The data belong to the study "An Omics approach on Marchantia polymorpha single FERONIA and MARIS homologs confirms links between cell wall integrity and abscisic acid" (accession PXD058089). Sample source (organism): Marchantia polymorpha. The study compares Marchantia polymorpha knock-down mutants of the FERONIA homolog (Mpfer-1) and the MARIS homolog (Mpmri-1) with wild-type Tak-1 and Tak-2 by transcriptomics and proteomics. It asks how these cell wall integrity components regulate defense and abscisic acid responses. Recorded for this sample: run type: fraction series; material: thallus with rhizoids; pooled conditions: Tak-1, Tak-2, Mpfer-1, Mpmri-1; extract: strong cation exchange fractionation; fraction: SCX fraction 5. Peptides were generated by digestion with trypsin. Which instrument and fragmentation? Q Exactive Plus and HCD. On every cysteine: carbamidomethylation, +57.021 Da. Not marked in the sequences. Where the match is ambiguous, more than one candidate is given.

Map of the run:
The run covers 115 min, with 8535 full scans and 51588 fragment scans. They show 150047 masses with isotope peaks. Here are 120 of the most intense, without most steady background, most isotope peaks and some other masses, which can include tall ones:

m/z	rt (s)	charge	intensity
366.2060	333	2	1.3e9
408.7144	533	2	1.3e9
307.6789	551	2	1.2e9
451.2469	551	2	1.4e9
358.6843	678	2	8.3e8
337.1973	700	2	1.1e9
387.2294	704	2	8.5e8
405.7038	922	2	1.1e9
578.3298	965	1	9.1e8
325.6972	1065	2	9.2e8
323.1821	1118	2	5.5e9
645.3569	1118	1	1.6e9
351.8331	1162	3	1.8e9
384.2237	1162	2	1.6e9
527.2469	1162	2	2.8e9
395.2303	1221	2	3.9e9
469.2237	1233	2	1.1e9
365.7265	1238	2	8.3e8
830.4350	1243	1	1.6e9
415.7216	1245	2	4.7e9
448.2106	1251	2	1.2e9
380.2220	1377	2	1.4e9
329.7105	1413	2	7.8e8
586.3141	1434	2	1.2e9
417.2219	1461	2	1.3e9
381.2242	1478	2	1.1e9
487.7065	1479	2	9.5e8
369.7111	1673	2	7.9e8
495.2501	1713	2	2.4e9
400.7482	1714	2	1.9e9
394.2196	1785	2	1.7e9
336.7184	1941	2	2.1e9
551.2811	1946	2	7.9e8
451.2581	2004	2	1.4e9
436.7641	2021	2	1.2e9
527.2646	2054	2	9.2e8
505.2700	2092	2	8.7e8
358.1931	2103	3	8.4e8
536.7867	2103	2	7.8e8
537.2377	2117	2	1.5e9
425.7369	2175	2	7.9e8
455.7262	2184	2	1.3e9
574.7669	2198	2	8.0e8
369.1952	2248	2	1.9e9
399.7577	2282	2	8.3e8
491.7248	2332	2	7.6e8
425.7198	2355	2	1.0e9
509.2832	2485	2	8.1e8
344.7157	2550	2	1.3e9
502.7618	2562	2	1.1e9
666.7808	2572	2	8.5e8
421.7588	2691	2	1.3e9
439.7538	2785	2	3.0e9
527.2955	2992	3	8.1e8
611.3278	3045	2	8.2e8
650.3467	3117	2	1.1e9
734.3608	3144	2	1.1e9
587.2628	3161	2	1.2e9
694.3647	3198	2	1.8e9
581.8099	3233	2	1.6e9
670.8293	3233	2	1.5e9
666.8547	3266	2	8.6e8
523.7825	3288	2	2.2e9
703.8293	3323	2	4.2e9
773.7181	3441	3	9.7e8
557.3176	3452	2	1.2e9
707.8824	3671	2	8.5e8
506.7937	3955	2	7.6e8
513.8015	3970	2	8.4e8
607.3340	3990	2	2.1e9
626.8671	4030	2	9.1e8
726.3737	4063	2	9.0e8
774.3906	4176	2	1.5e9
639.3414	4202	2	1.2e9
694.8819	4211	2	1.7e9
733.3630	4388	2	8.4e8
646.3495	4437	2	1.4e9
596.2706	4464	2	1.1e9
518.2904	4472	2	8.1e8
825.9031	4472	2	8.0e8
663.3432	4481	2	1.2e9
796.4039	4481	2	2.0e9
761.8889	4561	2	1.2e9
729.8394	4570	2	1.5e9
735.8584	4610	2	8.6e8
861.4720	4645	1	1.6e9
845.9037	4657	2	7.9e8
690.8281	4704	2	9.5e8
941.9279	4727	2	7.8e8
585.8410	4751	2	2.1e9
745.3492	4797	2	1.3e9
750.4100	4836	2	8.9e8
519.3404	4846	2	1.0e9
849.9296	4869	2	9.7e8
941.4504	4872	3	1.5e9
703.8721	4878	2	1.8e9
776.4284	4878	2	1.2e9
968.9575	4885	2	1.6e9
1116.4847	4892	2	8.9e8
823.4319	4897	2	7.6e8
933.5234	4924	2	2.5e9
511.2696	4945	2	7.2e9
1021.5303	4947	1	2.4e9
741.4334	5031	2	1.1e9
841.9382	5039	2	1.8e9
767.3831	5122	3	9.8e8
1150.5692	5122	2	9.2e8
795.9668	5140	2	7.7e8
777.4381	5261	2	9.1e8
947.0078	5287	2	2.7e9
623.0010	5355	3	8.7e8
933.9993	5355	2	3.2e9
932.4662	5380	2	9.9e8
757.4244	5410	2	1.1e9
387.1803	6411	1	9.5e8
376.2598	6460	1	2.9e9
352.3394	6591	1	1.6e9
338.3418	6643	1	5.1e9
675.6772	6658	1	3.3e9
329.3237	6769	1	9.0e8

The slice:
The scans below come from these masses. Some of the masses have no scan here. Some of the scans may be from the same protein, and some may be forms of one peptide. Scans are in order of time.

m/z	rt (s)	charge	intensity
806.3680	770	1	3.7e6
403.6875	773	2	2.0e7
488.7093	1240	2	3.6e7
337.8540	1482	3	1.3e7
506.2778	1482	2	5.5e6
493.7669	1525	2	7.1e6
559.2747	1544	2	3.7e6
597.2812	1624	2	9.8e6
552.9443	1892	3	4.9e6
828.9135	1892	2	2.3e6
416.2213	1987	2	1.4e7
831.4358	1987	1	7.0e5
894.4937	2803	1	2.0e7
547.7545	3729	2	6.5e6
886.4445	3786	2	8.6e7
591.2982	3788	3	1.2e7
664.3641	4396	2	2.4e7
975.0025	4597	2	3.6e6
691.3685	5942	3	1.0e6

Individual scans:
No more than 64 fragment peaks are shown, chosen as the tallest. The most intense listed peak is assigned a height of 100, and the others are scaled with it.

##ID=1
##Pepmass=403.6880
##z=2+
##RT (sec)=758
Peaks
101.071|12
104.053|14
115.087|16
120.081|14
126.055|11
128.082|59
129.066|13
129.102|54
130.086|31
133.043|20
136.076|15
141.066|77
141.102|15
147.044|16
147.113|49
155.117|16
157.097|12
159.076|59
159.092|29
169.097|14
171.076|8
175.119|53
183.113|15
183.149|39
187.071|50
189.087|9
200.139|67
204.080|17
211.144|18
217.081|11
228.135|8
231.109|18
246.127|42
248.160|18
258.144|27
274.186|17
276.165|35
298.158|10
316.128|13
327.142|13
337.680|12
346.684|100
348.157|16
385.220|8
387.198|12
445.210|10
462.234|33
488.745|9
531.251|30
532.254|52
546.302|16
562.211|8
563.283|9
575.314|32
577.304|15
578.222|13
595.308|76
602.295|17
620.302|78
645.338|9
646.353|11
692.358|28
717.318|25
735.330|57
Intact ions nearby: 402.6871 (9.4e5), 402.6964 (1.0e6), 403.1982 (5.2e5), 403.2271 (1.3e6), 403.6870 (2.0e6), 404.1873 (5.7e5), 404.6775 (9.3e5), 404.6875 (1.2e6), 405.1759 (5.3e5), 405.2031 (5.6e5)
Putative IDs:
1. ADGTWEK (0.90)
Fragment assignments: 129.10 (y1-H2O); 130.09 (y1-NH3); 147.11 (y1); 159.08 (a2); 159.09 (imm. W); 187.07 (b2); 258.14 (y2-H2O); 445.21 (y3-NH3); 462.23 (y3); 563.28 (y4); 602.30 (y5-H2O); 620.30 (y5); 717.32 (y6-H2O); 735.33 (y6)

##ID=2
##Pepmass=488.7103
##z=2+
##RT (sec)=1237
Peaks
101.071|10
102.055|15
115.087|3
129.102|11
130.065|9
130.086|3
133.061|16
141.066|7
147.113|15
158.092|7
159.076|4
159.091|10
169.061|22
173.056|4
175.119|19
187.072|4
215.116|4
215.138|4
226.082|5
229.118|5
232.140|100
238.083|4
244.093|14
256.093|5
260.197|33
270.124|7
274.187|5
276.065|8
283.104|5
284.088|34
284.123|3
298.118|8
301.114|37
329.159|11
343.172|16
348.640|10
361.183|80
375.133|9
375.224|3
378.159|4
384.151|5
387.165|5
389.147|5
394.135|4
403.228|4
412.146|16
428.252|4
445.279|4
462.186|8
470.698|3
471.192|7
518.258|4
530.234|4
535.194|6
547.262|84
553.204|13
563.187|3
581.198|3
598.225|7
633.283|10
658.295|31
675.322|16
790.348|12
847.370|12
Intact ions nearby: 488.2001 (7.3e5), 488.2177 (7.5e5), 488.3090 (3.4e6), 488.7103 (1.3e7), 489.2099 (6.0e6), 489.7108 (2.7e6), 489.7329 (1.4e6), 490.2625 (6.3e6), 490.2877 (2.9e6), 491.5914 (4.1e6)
Putative IDs:
1. EGDQWEGR (0.99)
Fragment assignments: 101.07 (imm. Q); 102.06 (a1); 158.09 (y1-NH3); 159.08 (a2); 159.09 (imm. W); 169.06 (b2-H2O); 173.06 (internal GD); 175.12 (y1); 187.07 (b2); 215.12 (y2-NH3); 232.14 (y2); 244.09 (internal DQ); 284.09 (b3-H2O); 301.11 (internal GDQ); 329.16 (y5-H2O^2); 343.17 (y3-H2O); 361.18 (y3); 387.17 (y6-NH3^2); 412.15 (b4-H2O); 530.23 (y4-NH3); 547.26 (y4); 598.23 (b5-H2O); 658.30 (y5-NH3); 675.32 (y5); 790.35 (y6); 847.37 (y7)

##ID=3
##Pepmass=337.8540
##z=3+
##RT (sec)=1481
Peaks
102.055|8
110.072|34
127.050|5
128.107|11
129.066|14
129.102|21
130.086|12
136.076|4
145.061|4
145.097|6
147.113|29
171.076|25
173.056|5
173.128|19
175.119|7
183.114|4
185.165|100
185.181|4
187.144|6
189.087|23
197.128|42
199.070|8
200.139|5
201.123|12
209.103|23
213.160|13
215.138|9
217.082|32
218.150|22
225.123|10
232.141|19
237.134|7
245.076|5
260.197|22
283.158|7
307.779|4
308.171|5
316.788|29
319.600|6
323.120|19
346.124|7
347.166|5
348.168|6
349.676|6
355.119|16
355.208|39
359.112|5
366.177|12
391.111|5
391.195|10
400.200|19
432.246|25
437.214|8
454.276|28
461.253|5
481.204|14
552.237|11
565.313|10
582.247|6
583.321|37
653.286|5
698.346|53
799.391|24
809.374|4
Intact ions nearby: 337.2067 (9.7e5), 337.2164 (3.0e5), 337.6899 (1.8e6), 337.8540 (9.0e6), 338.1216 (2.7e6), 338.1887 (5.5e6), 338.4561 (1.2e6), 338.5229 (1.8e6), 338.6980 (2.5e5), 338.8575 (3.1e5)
Putative IDs:
1. LVTDEVHAK (0.99)
Fragment assignments: 102.06 (imm. E); 110.07 (imm. H); 129.10 (y1-H2O); 130.09 (y1-NH3); 147.11 (y1); 185.17 (a2); 189.09 (internal TD-CO); 199.07 (internal TD-H2O); 200.14 (y2-H2O); 201.12 (y2-NH3); 209.10 (internal HA); 213.16 (b2); 217.08 (internal TD); 218.15 (y2); 237.13 (internal VH); 245.08 (internal DE); 283.16 (y5-H2O^2); 308.17 (internal VHA); 346.12 (internal TDE); 348.17 (internal EVH-H2O); 349.68 (y6^2); 355.21 (y3); 366.18 (internal EVH); 391.20 (y7-H2O^2); 400.20 (y7^2); 437.21 (internal EVHA); 454.28 (y4); 481.20 (internal DEVH); 565.31 (y5-H2O); 583.32 (y5); 698.35 (y6); 799.39 (y7)

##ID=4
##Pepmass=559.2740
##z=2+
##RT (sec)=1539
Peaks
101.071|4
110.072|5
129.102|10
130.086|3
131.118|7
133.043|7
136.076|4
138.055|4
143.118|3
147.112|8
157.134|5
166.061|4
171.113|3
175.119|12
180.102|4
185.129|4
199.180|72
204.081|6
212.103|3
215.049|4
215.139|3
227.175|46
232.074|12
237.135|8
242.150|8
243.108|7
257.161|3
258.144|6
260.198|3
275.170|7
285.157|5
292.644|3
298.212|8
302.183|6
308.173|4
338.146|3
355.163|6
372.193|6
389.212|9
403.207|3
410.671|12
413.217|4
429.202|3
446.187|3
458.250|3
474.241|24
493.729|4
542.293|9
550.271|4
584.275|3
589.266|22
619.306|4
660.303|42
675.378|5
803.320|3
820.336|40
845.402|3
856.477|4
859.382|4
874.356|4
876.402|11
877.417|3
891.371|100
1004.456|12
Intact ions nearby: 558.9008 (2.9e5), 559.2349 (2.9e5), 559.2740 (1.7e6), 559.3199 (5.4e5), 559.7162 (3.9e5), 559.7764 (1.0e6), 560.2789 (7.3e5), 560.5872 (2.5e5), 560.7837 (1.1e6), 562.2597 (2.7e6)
Putative IDs:
1. ILACADANNR (0.99)
Fragment assignments: 133.04 (imm. C(cam)); 157.13 (internal LA-CO); 175.12 (y1); 185.13 (internal LA); 199.18 (a2); 204.08 (internal AC-CO); 227.18 (b2); 232.07 (internal AC); 298.21 (b3); 403.21 (y3); 410.67 (y7^2); 446.19 (y8^2); 474.24 (y4); 493.73 (y9-H2O^2); 550.27 (parent-H2O^2); 589.27 (y5); 660.30 (y6); 820.34 (y7); 891.37 (y8); 1004.46 (y9)

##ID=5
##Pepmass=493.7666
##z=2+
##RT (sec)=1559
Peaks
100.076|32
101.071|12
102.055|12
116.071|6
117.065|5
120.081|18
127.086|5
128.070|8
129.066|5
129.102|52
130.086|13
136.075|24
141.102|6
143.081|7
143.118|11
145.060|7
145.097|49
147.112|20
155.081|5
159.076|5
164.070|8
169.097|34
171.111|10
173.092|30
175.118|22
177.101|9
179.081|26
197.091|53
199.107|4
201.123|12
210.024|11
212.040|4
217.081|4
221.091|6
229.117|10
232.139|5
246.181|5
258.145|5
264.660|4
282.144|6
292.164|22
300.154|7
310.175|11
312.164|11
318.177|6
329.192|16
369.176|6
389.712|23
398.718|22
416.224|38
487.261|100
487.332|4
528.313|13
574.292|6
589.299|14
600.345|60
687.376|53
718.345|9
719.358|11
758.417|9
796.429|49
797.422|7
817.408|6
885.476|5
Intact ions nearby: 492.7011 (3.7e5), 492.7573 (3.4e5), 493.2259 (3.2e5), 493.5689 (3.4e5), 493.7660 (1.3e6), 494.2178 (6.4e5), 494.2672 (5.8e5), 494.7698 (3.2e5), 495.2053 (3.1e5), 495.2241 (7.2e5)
Putative IDs:
1. VEALSSPQR (0.75)
Fragment assignments: 101.07 (imm. Q); 102.06 (imm. E); 175.12 (y1); 201.12 (a2); 229.12 (b2); 282.14 (b3-H2O); 300.15 (b3); 487.26 (y4); 574.29 (y5); 687.38 (y6); 758.42 (y7)

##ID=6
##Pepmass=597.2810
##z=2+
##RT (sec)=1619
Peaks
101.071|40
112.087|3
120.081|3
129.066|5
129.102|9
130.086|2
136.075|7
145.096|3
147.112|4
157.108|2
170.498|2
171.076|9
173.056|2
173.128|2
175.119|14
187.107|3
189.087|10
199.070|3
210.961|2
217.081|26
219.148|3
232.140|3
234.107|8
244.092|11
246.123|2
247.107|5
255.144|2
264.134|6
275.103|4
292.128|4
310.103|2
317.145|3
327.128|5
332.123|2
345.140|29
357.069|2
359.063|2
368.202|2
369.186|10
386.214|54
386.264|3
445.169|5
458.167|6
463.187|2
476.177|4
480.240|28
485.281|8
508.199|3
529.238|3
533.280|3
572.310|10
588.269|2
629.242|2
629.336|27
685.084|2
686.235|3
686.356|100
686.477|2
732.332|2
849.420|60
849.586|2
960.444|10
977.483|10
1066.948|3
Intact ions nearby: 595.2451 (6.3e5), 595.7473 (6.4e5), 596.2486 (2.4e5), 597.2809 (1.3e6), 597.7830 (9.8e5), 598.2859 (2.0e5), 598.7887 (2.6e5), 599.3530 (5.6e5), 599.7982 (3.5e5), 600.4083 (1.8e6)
Putative IDs:
1. TDQYGGSVPNR (0.99)
Fragment assignments: 101.07 (imm. Q); 112.09 (imm. R-NH3); 136.08 (imm. Y); 157.11 (y1-H2O); 175.12 (y1); 187.11 (internal SV); 189.09 (a2); 199.07 (b2-H2O); 217.08 (b2); 244.09 (internal DQ); 264.13 (internal QY-CO); 292.13 (internal QY); 317.15 (a3); 327.13 (b3-H2O); 345.14 (b3); 368.20 (y3-H2O); 369.19 (y3-NH3); 386.21 (y3); 480.24 (y9-H2O^2); 485.28 (y4); 508.20 (b4); 572.31 (y5); 588.27 (parent-H2O^2); 629.34 (y6); 686.36 (y7); 849.42 (y8); 960.44 (y9-NH3); 977.48 (y9)

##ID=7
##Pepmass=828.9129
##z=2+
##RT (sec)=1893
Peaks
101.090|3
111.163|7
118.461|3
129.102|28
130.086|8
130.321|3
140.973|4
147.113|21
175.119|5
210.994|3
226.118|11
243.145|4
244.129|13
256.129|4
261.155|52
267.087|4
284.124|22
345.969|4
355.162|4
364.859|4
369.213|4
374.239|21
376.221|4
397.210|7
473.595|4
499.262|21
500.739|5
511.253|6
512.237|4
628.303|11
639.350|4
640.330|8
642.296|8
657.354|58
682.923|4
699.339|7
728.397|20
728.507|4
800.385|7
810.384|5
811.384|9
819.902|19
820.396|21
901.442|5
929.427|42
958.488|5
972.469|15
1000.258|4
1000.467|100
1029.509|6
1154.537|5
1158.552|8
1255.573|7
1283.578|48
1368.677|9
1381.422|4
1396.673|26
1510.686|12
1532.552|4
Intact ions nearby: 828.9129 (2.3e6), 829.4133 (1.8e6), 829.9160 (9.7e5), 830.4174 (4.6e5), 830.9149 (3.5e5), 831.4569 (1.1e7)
Putative IDs:
1. LRNDEATEAPGEINK (0.99)
Fragment assignments: 129.10 (y1-H2O); 130.09 (y1-NH3); 147.11 (y1); 226.12 (internal APG); 243.15 (y2-H2O); 244.13 (y2-NH3); 261.16 (y2); 284.12 (internal PGE); 355.16 (internal EAPG); 374.24 (y3); 499.26 (b4); 500.74 (b9^2); 511.25 (internal PGEIN); 628.30 (b5); 639.35 (y6-H2O); 640.33 (y6-NH3); 642.30 (b12^2); 657.35 (y6); 699.34 (b6); 728.40 (y7); 800.39 (b7); 819.90 (parent-H2O^2); 820.40 (parent-NH3^2); 929.43 (b8); 958.49 (y9); 972.47 (a9); 1000.47 (b9); 1029.51 (y10); 1154.54 (b11); 1158.55 (y11); 1255.57 (y12-H2O); 1283.58 (b12); 1368.68 (a13); 1396.67 (b13); 1510.69 (b14)

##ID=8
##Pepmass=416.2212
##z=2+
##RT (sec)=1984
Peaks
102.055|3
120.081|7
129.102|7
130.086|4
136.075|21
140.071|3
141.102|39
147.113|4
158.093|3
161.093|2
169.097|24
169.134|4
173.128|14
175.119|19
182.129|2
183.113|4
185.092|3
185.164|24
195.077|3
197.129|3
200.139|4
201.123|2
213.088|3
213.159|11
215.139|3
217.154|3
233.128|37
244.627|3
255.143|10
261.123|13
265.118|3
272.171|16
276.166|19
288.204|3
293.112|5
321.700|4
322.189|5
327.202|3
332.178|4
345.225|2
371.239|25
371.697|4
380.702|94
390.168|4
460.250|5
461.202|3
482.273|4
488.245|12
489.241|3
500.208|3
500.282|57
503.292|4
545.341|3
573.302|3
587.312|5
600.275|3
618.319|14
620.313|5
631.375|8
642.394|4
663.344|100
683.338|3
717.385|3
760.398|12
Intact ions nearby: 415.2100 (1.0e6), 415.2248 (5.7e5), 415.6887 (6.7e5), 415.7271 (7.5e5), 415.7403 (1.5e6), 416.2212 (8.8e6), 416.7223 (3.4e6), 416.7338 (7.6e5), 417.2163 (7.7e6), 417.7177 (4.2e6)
Putative IDs:
1. APYEVPR (0.99)
Fragment assignments: 102.06 (imm. E); 136.08 (imm. Y); 141.10 (a2); 158.09 (y1-NH3); 169.10 (b2); 169.13 (internal VP-CO); 175.12 (y1); 197.13 (internal VP); 233.13 (internal PY-CO); 255.14 (y2-NH3); 261.12 (internal PY); 265.12 (internal YE-CO); 272.17 (y2); 293.11 (internal YE); 332.18 (y5^2); 371.24 (y3); 371.70 (y6-H2O^2); 380.70 (y6^2); 390.17 (internal PYE); 461.20 (b4); 482.27 (y4-H2O); 500.28 (y4); 663.34 (y5); 760.40 (y6)

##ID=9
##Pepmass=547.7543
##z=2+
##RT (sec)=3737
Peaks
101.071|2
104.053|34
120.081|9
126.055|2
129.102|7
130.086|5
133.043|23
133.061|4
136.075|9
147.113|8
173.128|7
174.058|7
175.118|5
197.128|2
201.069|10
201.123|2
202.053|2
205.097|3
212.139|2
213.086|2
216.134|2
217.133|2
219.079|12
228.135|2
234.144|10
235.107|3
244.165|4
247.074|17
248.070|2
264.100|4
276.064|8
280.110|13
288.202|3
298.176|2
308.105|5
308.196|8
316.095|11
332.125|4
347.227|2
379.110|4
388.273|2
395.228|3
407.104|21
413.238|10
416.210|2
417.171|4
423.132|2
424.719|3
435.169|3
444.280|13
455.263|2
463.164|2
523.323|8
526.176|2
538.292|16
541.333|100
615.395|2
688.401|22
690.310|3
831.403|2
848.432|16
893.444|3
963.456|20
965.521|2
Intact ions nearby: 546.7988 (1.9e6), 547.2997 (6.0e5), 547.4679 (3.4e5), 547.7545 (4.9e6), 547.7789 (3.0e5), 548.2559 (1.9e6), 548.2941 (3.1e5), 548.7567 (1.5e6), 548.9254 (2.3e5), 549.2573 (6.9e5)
Putative IDs:
1. MDCFPPLSK (0.99)
Fragment assignments: 104.05 (imm. M); 120.08 (imm. F); 129.10 (y1-H2O); 130.09 (y1-NH3); 133.04 (imm. C(cam)); 147.11 (y1); 173.13 (internal LS-CO); 201.12 (internal LS); 216.13 (y2-H2O); 219.08 (a2); 234.14 (y2); 247.07 (b2); 248.07 (internal DC-CO); 276.06 (internal DC); 280.11 (internal CF-CO); 298.18 (internal PLS); 308.11 (internal CF); 308.20 (internal PPL); 347.23 (y3); 379.11 (a3); 395.23 (internal PPLS); 407.10 (b3); 416.21 (y7-NH3^2); 423.13 (internal DCF); 424.72 (y7^2); 444.28 (y4); 455.26 (internal FPPL); 523.32 (y5-H2O); 541.33 (y5); 688.40 (y6); 831.40 (y7-NH3); 848.43 (y7); 963.46 (y8)

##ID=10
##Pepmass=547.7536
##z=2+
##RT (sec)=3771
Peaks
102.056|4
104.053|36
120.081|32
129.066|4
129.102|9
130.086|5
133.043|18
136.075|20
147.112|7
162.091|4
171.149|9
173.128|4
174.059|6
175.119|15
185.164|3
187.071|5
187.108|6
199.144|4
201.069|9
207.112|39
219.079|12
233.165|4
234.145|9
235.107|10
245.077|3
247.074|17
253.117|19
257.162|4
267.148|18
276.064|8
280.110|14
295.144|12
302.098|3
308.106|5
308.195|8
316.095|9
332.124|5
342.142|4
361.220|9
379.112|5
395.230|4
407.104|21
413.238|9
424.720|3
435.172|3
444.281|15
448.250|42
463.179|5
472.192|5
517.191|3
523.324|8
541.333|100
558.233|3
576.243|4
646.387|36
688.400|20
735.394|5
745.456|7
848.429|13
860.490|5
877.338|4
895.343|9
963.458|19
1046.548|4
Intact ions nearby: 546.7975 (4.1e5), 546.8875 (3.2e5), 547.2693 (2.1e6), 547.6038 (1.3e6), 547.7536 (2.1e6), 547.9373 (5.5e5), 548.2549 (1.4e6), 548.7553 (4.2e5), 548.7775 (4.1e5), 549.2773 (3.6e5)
The same precursor as scan 9. Recurring here: that scan's y1, y2, y4, y5, y6, y7, y7^2 and y8.
Putative IDs:
1. MDCFPPLSK (0.99)
Fragment assignments: 104.05 (imm. M); 120.08 (imm. F); 129.10 (y1-H2O); 130.09 (y1-NH3); 133.04 (imm. C(cam)); 147.11 (y1); 219.08 (a2); 234.15 (y2); 247.07 (b2); 276.06 (internal DC); 280.11 (internal CF-CO); 308.11 (internal CF); 308.20 (internal PPL); 379.11 (a3); 395.23 (internal PPLS); 407.10 (b3); 424.72 (y7^2); 444.28 (y4); 523.32 (y5-H2O); 541.33 (y5); 688.40 (y6); 848.43 (y7); 963.46 (y8)
Likely interfering peptide: SFSGSGAGEDVVVSSVR, 3+, precursor 547.27. Ions: 175.12 (y1); 235.11 (b2); 361.22 (y3); 448.25 (y4); 646.39 (y6); 745.46 (y7); 895.34 (b10); 1046.55 (y10)

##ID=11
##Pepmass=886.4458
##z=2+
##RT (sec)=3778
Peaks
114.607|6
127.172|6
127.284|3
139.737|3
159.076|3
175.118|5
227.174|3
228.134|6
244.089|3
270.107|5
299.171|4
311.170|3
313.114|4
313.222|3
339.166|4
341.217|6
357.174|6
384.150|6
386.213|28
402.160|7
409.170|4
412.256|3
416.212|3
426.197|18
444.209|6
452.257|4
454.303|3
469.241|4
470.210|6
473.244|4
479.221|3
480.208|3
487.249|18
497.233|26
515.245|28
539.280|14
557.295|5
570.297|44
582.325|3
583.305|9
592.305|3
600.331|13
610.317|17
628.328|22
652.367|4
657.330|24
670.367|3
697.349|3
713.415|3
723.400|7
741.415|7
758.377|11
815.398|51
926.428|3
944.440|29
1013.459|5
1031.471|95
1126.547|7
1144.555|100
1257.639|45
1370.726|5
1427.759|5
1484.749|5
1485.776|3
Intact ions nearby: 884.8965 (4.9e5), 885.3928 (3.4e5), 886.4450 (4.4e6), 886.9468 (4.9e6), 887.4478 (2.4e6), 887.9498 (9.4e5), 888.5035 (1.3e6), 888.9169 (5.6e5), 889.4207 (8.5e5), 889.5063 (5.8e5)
Putative IDs:
1. ASEGGLILSEGTSPSPGGR (0.99)
Fragment assignments: 159.08 (b2); 175.12 (y1); 227.17 (internal LI); 228.13 (internal GGL); 270.11 (b3-H2O); 339.17 (internal PSPG); 341.22 (internal GGLI); 357.17 (internal EGGL); 384.15 (b5-H2O); 386.21 (y4); 402.16 (b5); 473.24 (y5); 487.25 (a6); 497.23 (b6-H2O); 515.25 (b6); 570.30 (y6); 600.33 (a7); 610.32 (b7-H2O); 628.33 (b7); 657.33 (y7); 713.42 (a8); 723.40 (b8-H2O); 741.42 (b8); 758.38 (y8); 815.40 (y9); 926.43 (y10-H2O); 944.44 (y10); 1013.46 (y11-H2O); 1031.47 (y11); 1126.55 (y12-H2O); 1144.56 (y12); 1257.64 (y13); 1370.73 (y14)

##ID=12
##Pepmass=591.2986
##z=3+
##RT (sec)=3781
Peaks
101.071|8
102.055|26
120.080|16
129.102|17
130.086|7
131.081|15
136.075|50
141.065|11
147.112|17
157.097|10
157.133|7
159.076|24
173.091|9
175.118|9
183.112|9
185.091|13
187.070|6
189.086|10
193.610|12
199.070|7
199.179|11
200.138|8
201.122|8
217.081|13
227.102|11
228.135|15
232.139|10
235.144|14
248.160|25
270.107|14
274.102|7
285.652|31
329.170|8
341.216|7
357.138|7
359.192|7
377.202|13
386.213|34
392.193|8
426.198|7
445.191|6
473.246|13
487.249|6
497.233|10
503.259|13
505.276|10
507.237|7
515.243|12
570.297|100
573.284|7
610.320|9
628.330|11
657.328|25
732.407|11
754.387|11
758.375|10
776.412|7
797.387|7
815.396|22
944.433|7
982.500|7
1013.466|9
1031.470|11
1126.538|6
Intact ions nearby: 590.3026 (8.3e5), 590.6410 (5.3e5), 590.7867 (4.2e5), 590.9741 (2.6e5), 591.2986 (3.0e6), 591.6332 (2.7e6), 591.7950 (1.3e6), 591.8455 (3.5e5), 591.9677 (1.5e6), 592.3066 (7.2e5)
Same neutral mass as scan 11, in a different charge state and at about the same time. The peaks in common include scan 11's y4, y5, y6, y7, y8, y9, y10 and y11.
Putative IDs:
1. ASEGGLILSEGTSPSPGGR (0.99)
Fragment assignments: 102.06 (imm. E); 131.08 (a2); 141.07 (b2-H2O); 157.10 (internal SP-CO); 159.08 (b2); 175.12 (y1); 183.11 (internal LS-H2O); 185.09 (internal SP); 187.07 (internal EG); 189.09 (internal TS); 193.61 (y4^2); 199.07 (internal SE-H2O); 201.12 (internal LS); 217.08 (internal SE); 228.14 (internal GGL); 232.14 (y2); 270.11 (b3-H2O); 274.10 (internal SEG); 285.65 (y6^2); 329.17 (y7^2); 341.22 (internal GGLI); 386.21 (y4); 473.25 (y5); 487.25 (a6); 497.23 (b6-H2O); 507.24 (y11-H2O^2); 515.24 (b6); 570.30 (y6); 610.32 (b7-H2O); 628.33 (b7); 657.33 (y7); 758.38 (y8); 797.39 (y9-H2O); 815.40 (y9); 944.43 (y10); 1013.47 (y11-H2O); 1031.47 (y11); 1126.54 (y12-H2O)

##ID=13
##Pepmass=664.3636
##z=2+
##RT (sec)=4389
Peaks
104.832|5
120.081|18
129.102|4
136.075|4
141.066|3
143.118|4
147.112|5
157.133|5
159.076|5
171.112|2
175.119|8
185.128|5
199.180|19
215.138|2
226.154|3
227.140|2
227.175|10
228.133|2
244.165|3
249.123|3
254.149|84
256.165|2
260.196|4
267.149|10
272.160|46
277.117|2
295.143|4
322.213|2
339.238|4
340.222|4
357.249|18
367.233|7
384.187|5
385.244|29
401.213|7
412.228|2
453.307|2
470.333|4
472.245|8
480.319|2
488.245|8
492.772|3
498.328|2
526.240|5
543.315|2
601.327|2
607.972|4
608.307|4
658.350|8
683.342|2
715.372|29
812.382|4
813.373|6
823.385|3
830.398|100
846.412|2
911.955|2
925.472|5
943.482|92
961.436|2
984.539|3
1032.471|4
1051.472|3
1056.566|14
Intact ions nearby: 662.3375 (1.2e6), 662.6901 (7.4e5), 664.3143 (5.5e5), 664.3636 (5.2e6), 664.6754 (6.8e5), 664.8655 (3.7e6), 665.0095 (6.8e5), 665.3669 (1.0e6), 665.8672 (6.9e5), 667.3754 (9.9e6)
Putative IDs:
1. GTLIIN(deam)GGLSPER (0.99)
Fragment assignments: 141.07 (b2-H2O); 143.12 (internal GL-CO); 159.08 (b2); 171.11 (internal GL); 175.12 (y1); 199.18 (internal LI-CO); 215.14 (internal TL); 227.18 (internal LI); 228.13 (internal GGL); 244.17 (a3); 254.15 (b3-H2O); 272.16 (b3); 357.25 (a4); 367.23 (b4-H2O); 384.19 (y3-NH3); 385.24 (b4); 401.21 (y3); 470.33 (a5); 472.25 (y9^2); 480.32 (b5-H2O); 488.25 (y4); 498.33 (b5); 601.33 (y5); 658.35 (y6); 715.37 (y7); 812.38 (y8-H2O); 813.37 (y8-NH3); 830.40 (y8); 925.47 (y9-H2O); 943.48 (y9); 1056.57 (y10)

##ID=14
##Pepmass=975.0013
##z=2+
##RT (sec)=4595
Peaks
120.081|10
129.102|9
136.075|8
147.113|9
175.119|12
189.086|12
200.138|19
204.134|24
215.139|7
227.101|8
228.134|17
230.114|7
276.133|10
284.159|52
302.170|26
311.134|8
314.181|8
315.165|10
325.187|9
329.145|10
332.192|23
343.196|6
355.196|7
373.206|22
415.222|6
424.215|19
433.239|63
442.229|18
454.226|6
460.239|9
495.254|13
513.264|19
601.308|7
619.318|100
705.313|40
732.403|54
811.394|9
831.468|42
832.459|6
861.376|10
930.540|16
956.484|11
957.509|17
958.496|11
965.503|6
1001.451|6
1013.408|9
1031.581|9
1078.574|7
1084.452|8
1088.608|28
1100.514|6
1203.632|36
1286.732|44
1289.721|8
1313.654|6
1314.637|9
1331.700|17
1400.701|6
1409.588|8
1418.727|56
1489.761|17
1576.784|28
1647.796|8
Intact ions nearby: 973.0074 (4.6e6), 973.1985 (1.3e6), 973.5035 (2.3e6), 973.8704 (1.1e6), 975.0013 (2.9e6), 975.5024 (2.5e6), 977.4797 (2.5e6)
Putative IDs:
1. STIASASQDGTVVIWTQGK (0.99)
Fragment assignments: 129.10 (y1-H2O); 147.11 (y1); 189.09 (b2); 204.13 (y2); 215.14 (internal TI); 230.11 (internal TQ); 284.16 (b3-H2O); 302.17 (b3); 314.18 (y3-H2O); 315.17 (y3-NH3); 332.19 (y3); 343.20 (internal IASA); 355.20 (b4-H2O); 373.21 (b4); 433.24 (y4); 442.23 (b5-H2O); 460.24 (b5); 513.26 (b6-H2O); 601.31 (y5-H2O); 619.32 (y5); 732.40 (y6); 831.47 (y7); 930.54 (y8); 1001.45 (b11-H2O); 1031.58 (y9); 1088.61 (y10); 1100.51 (b12-H2O); 1203.63 (y11); 1313.65 (b14-NH3); 1331.70 (y12); 1400.70 (y13-H2O); 1418.73 (y13); 1489.76 (y14); 1576.78 (y15)

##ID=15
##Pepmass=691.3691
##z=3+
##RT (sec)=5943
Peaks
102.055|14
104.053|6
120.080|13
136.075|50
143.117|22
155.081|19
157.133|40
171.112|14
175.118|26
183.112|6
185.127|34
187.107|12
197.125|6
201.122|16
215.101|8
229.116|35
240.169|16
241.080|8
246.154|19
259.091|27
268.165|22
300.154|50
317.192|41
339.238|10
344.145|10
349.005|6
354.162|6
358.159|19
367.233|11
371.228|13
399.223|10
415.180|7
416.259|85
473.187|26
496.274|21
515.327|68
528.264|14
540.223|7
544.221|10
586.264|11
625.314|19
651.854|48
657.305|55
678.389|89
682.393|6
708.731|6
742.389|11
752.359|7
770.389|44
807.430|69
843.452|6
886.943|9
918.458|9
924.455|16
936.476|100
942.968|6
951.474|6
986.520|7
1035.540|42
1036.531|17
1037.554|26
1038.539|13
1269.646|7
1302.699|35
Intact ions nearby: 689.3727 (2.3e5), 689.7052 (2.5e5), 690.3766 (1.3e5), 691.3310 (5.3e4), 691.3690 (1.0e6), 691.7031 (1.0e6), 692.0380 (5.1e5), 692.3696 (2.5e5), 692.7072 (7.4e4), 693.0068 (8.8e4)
Putative IDs:
1. ALDVEEIPGIVEEYVVAAR (0.99)
Fragment assignments: 102.06 (imm. E); 136.08 (imm. Y); 143.12 (internal GI-CO); 155.08 (internal PG); 157.13 (a2); 171.11 (internal GI); 175.12 (y1); 185.13 (b2); 187.11 (internal DV-CO); 201.12 (internal LD-CO); 215.10 (internal DV); 229.12 (internal LD); 241.08 (internal EE-H2O); 246.15 (y2); 259.09 (internal EE); 268.17 (internal IPG); 300.15 (b3); 317.19 (y3); 344.15 (internal DVE); 358.16 (internal VEE); 367.23 (internal PGIV); 371.23 (a4); 399.22 (b4); 416.26 (y4); 473.19 (internal DVEE); 496.27 (internal PGIVE); 515.33 (y5); 528.26 (b5); 625.31 (internal PGIVEE); 651.85 (y12^2); 657.31 (b6); 678.39 (y6); 742.39 (a7); 770.39 (b7); 807.43 (y7); 918.46 (y8-H2O); 924.46 (b9); 936.48 (y8); 1035.54 (y9); 1037.55 (b10); 1302.70 (y12)

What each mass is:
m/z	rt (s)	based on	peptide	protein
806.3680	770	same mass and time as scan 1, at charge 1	ADGTWEK	Uncharacterized protein (A0A176VGI3)
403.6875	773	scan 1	ADGTWEK	Uncharacterized protein (A0A176VGI3)
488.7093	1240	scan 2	EGDQWEGR	Uncharacterized protein (A0A176VGI3)
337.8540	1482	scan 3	LVTDEVHAK	NADH:flavin oxidoreductase/NADH oxidase N-terminal domain-containing protein (A0AAF6BGP0)
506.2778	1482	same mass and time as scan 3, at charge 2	LVTDEVHAK	NADH:flavin oxidoreductase/NADH oxidase N-terminal domain-containing protein (A0AAF6BGP0)
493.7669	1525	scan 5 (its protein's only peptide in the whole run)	VEALSSPQR (uncertain)	Reticulon-like protein (A0AAF6AQ08), if the peptide is right (rests on one peptide)
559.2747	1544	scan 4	ILACADANNR	Uncharacterized protein (A0A176VGI3)
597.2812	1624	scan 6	TDQYGGSVPNR	NADH:flavin oxidoreductase/NADH oxidase N-terminal domain-containing protein (A0AAF6BGP0)
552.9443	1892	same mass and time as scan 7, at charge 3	LRNDEATEAPGEINK	NADH:flavin oxidoreductase/NADH oxidase N-terminal domain-containing protein (A0AAF6BGP0)
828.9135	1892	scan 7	LRNDEATEAPGEINK	NADH:flavin oxidoreductase/NADH oxidase N-terminal domain-containing protein (A0AAF6BGP0)
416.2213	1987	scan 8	APYEVPR	NADH:flavin oxidoreductase/NADH oxidase N-terminal domain-containing protein (A0AAF6BGP0)
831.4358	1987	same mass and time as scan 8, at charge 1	APYEVPR	NADH:flavin oxidoreductase/NADH oxidase N-terminal domain-containing protein (A0AAF6BGP0)
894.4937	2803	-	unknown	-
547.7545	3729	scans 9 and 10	MDCFPPLSK	Uncharacterized protein (A0A176VGI3)
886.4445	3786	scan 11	ASEGGLILSEGTSPSPGGR	NADH:flavin oxidoreductase/NADH oxidase N-terminal domain-containing protein (A0AAF6BGP0)
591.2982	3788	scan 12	ASEGGLILSEGTSPSPGGR	NADH:flavin oxidoreductase/NADH oxidase N-terminal domain-containing protein (A0AAF6BGP0)
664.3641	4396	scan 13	GTLIIN(deam)GGLSPER	NADH:flavin oxidoreductase/NADH oxidase N-terminal domain-containing protein (A0AAF6BGP0)
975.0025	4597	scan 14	STIASASQDGTVVIWTQGK	Uncharacterized protein (A0A176VGI3)
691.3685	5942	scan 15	ALDVEEIPGIVEEYVVAAR	NADH:flavin oxidoreductase/NADH oxidase N-terminal domain-containing protein (A0AAF6BGP0)

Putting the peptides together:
- Scans 1, 2, 4, 9, 10 and 14: 5 peptides of Uncharacterized protein (AXG93_1520s1340, A0A176VGI3). These scans cover residues 141-147, 204-212, 231-257 and 277-286 of its 335 residues.
- Scans 3, 6, 7, 8, 11, 12, 13 and 15: 7 peptides of NADH:flavin oxidoreductase/NADH oxidase N-terminal domain-containing protein (Mp_5g09670, A0AAF6BGP0). These scans cover residues 29-43, 50-68, 87-95, 141-166, 198-208 and 302-314 of its 386 residues.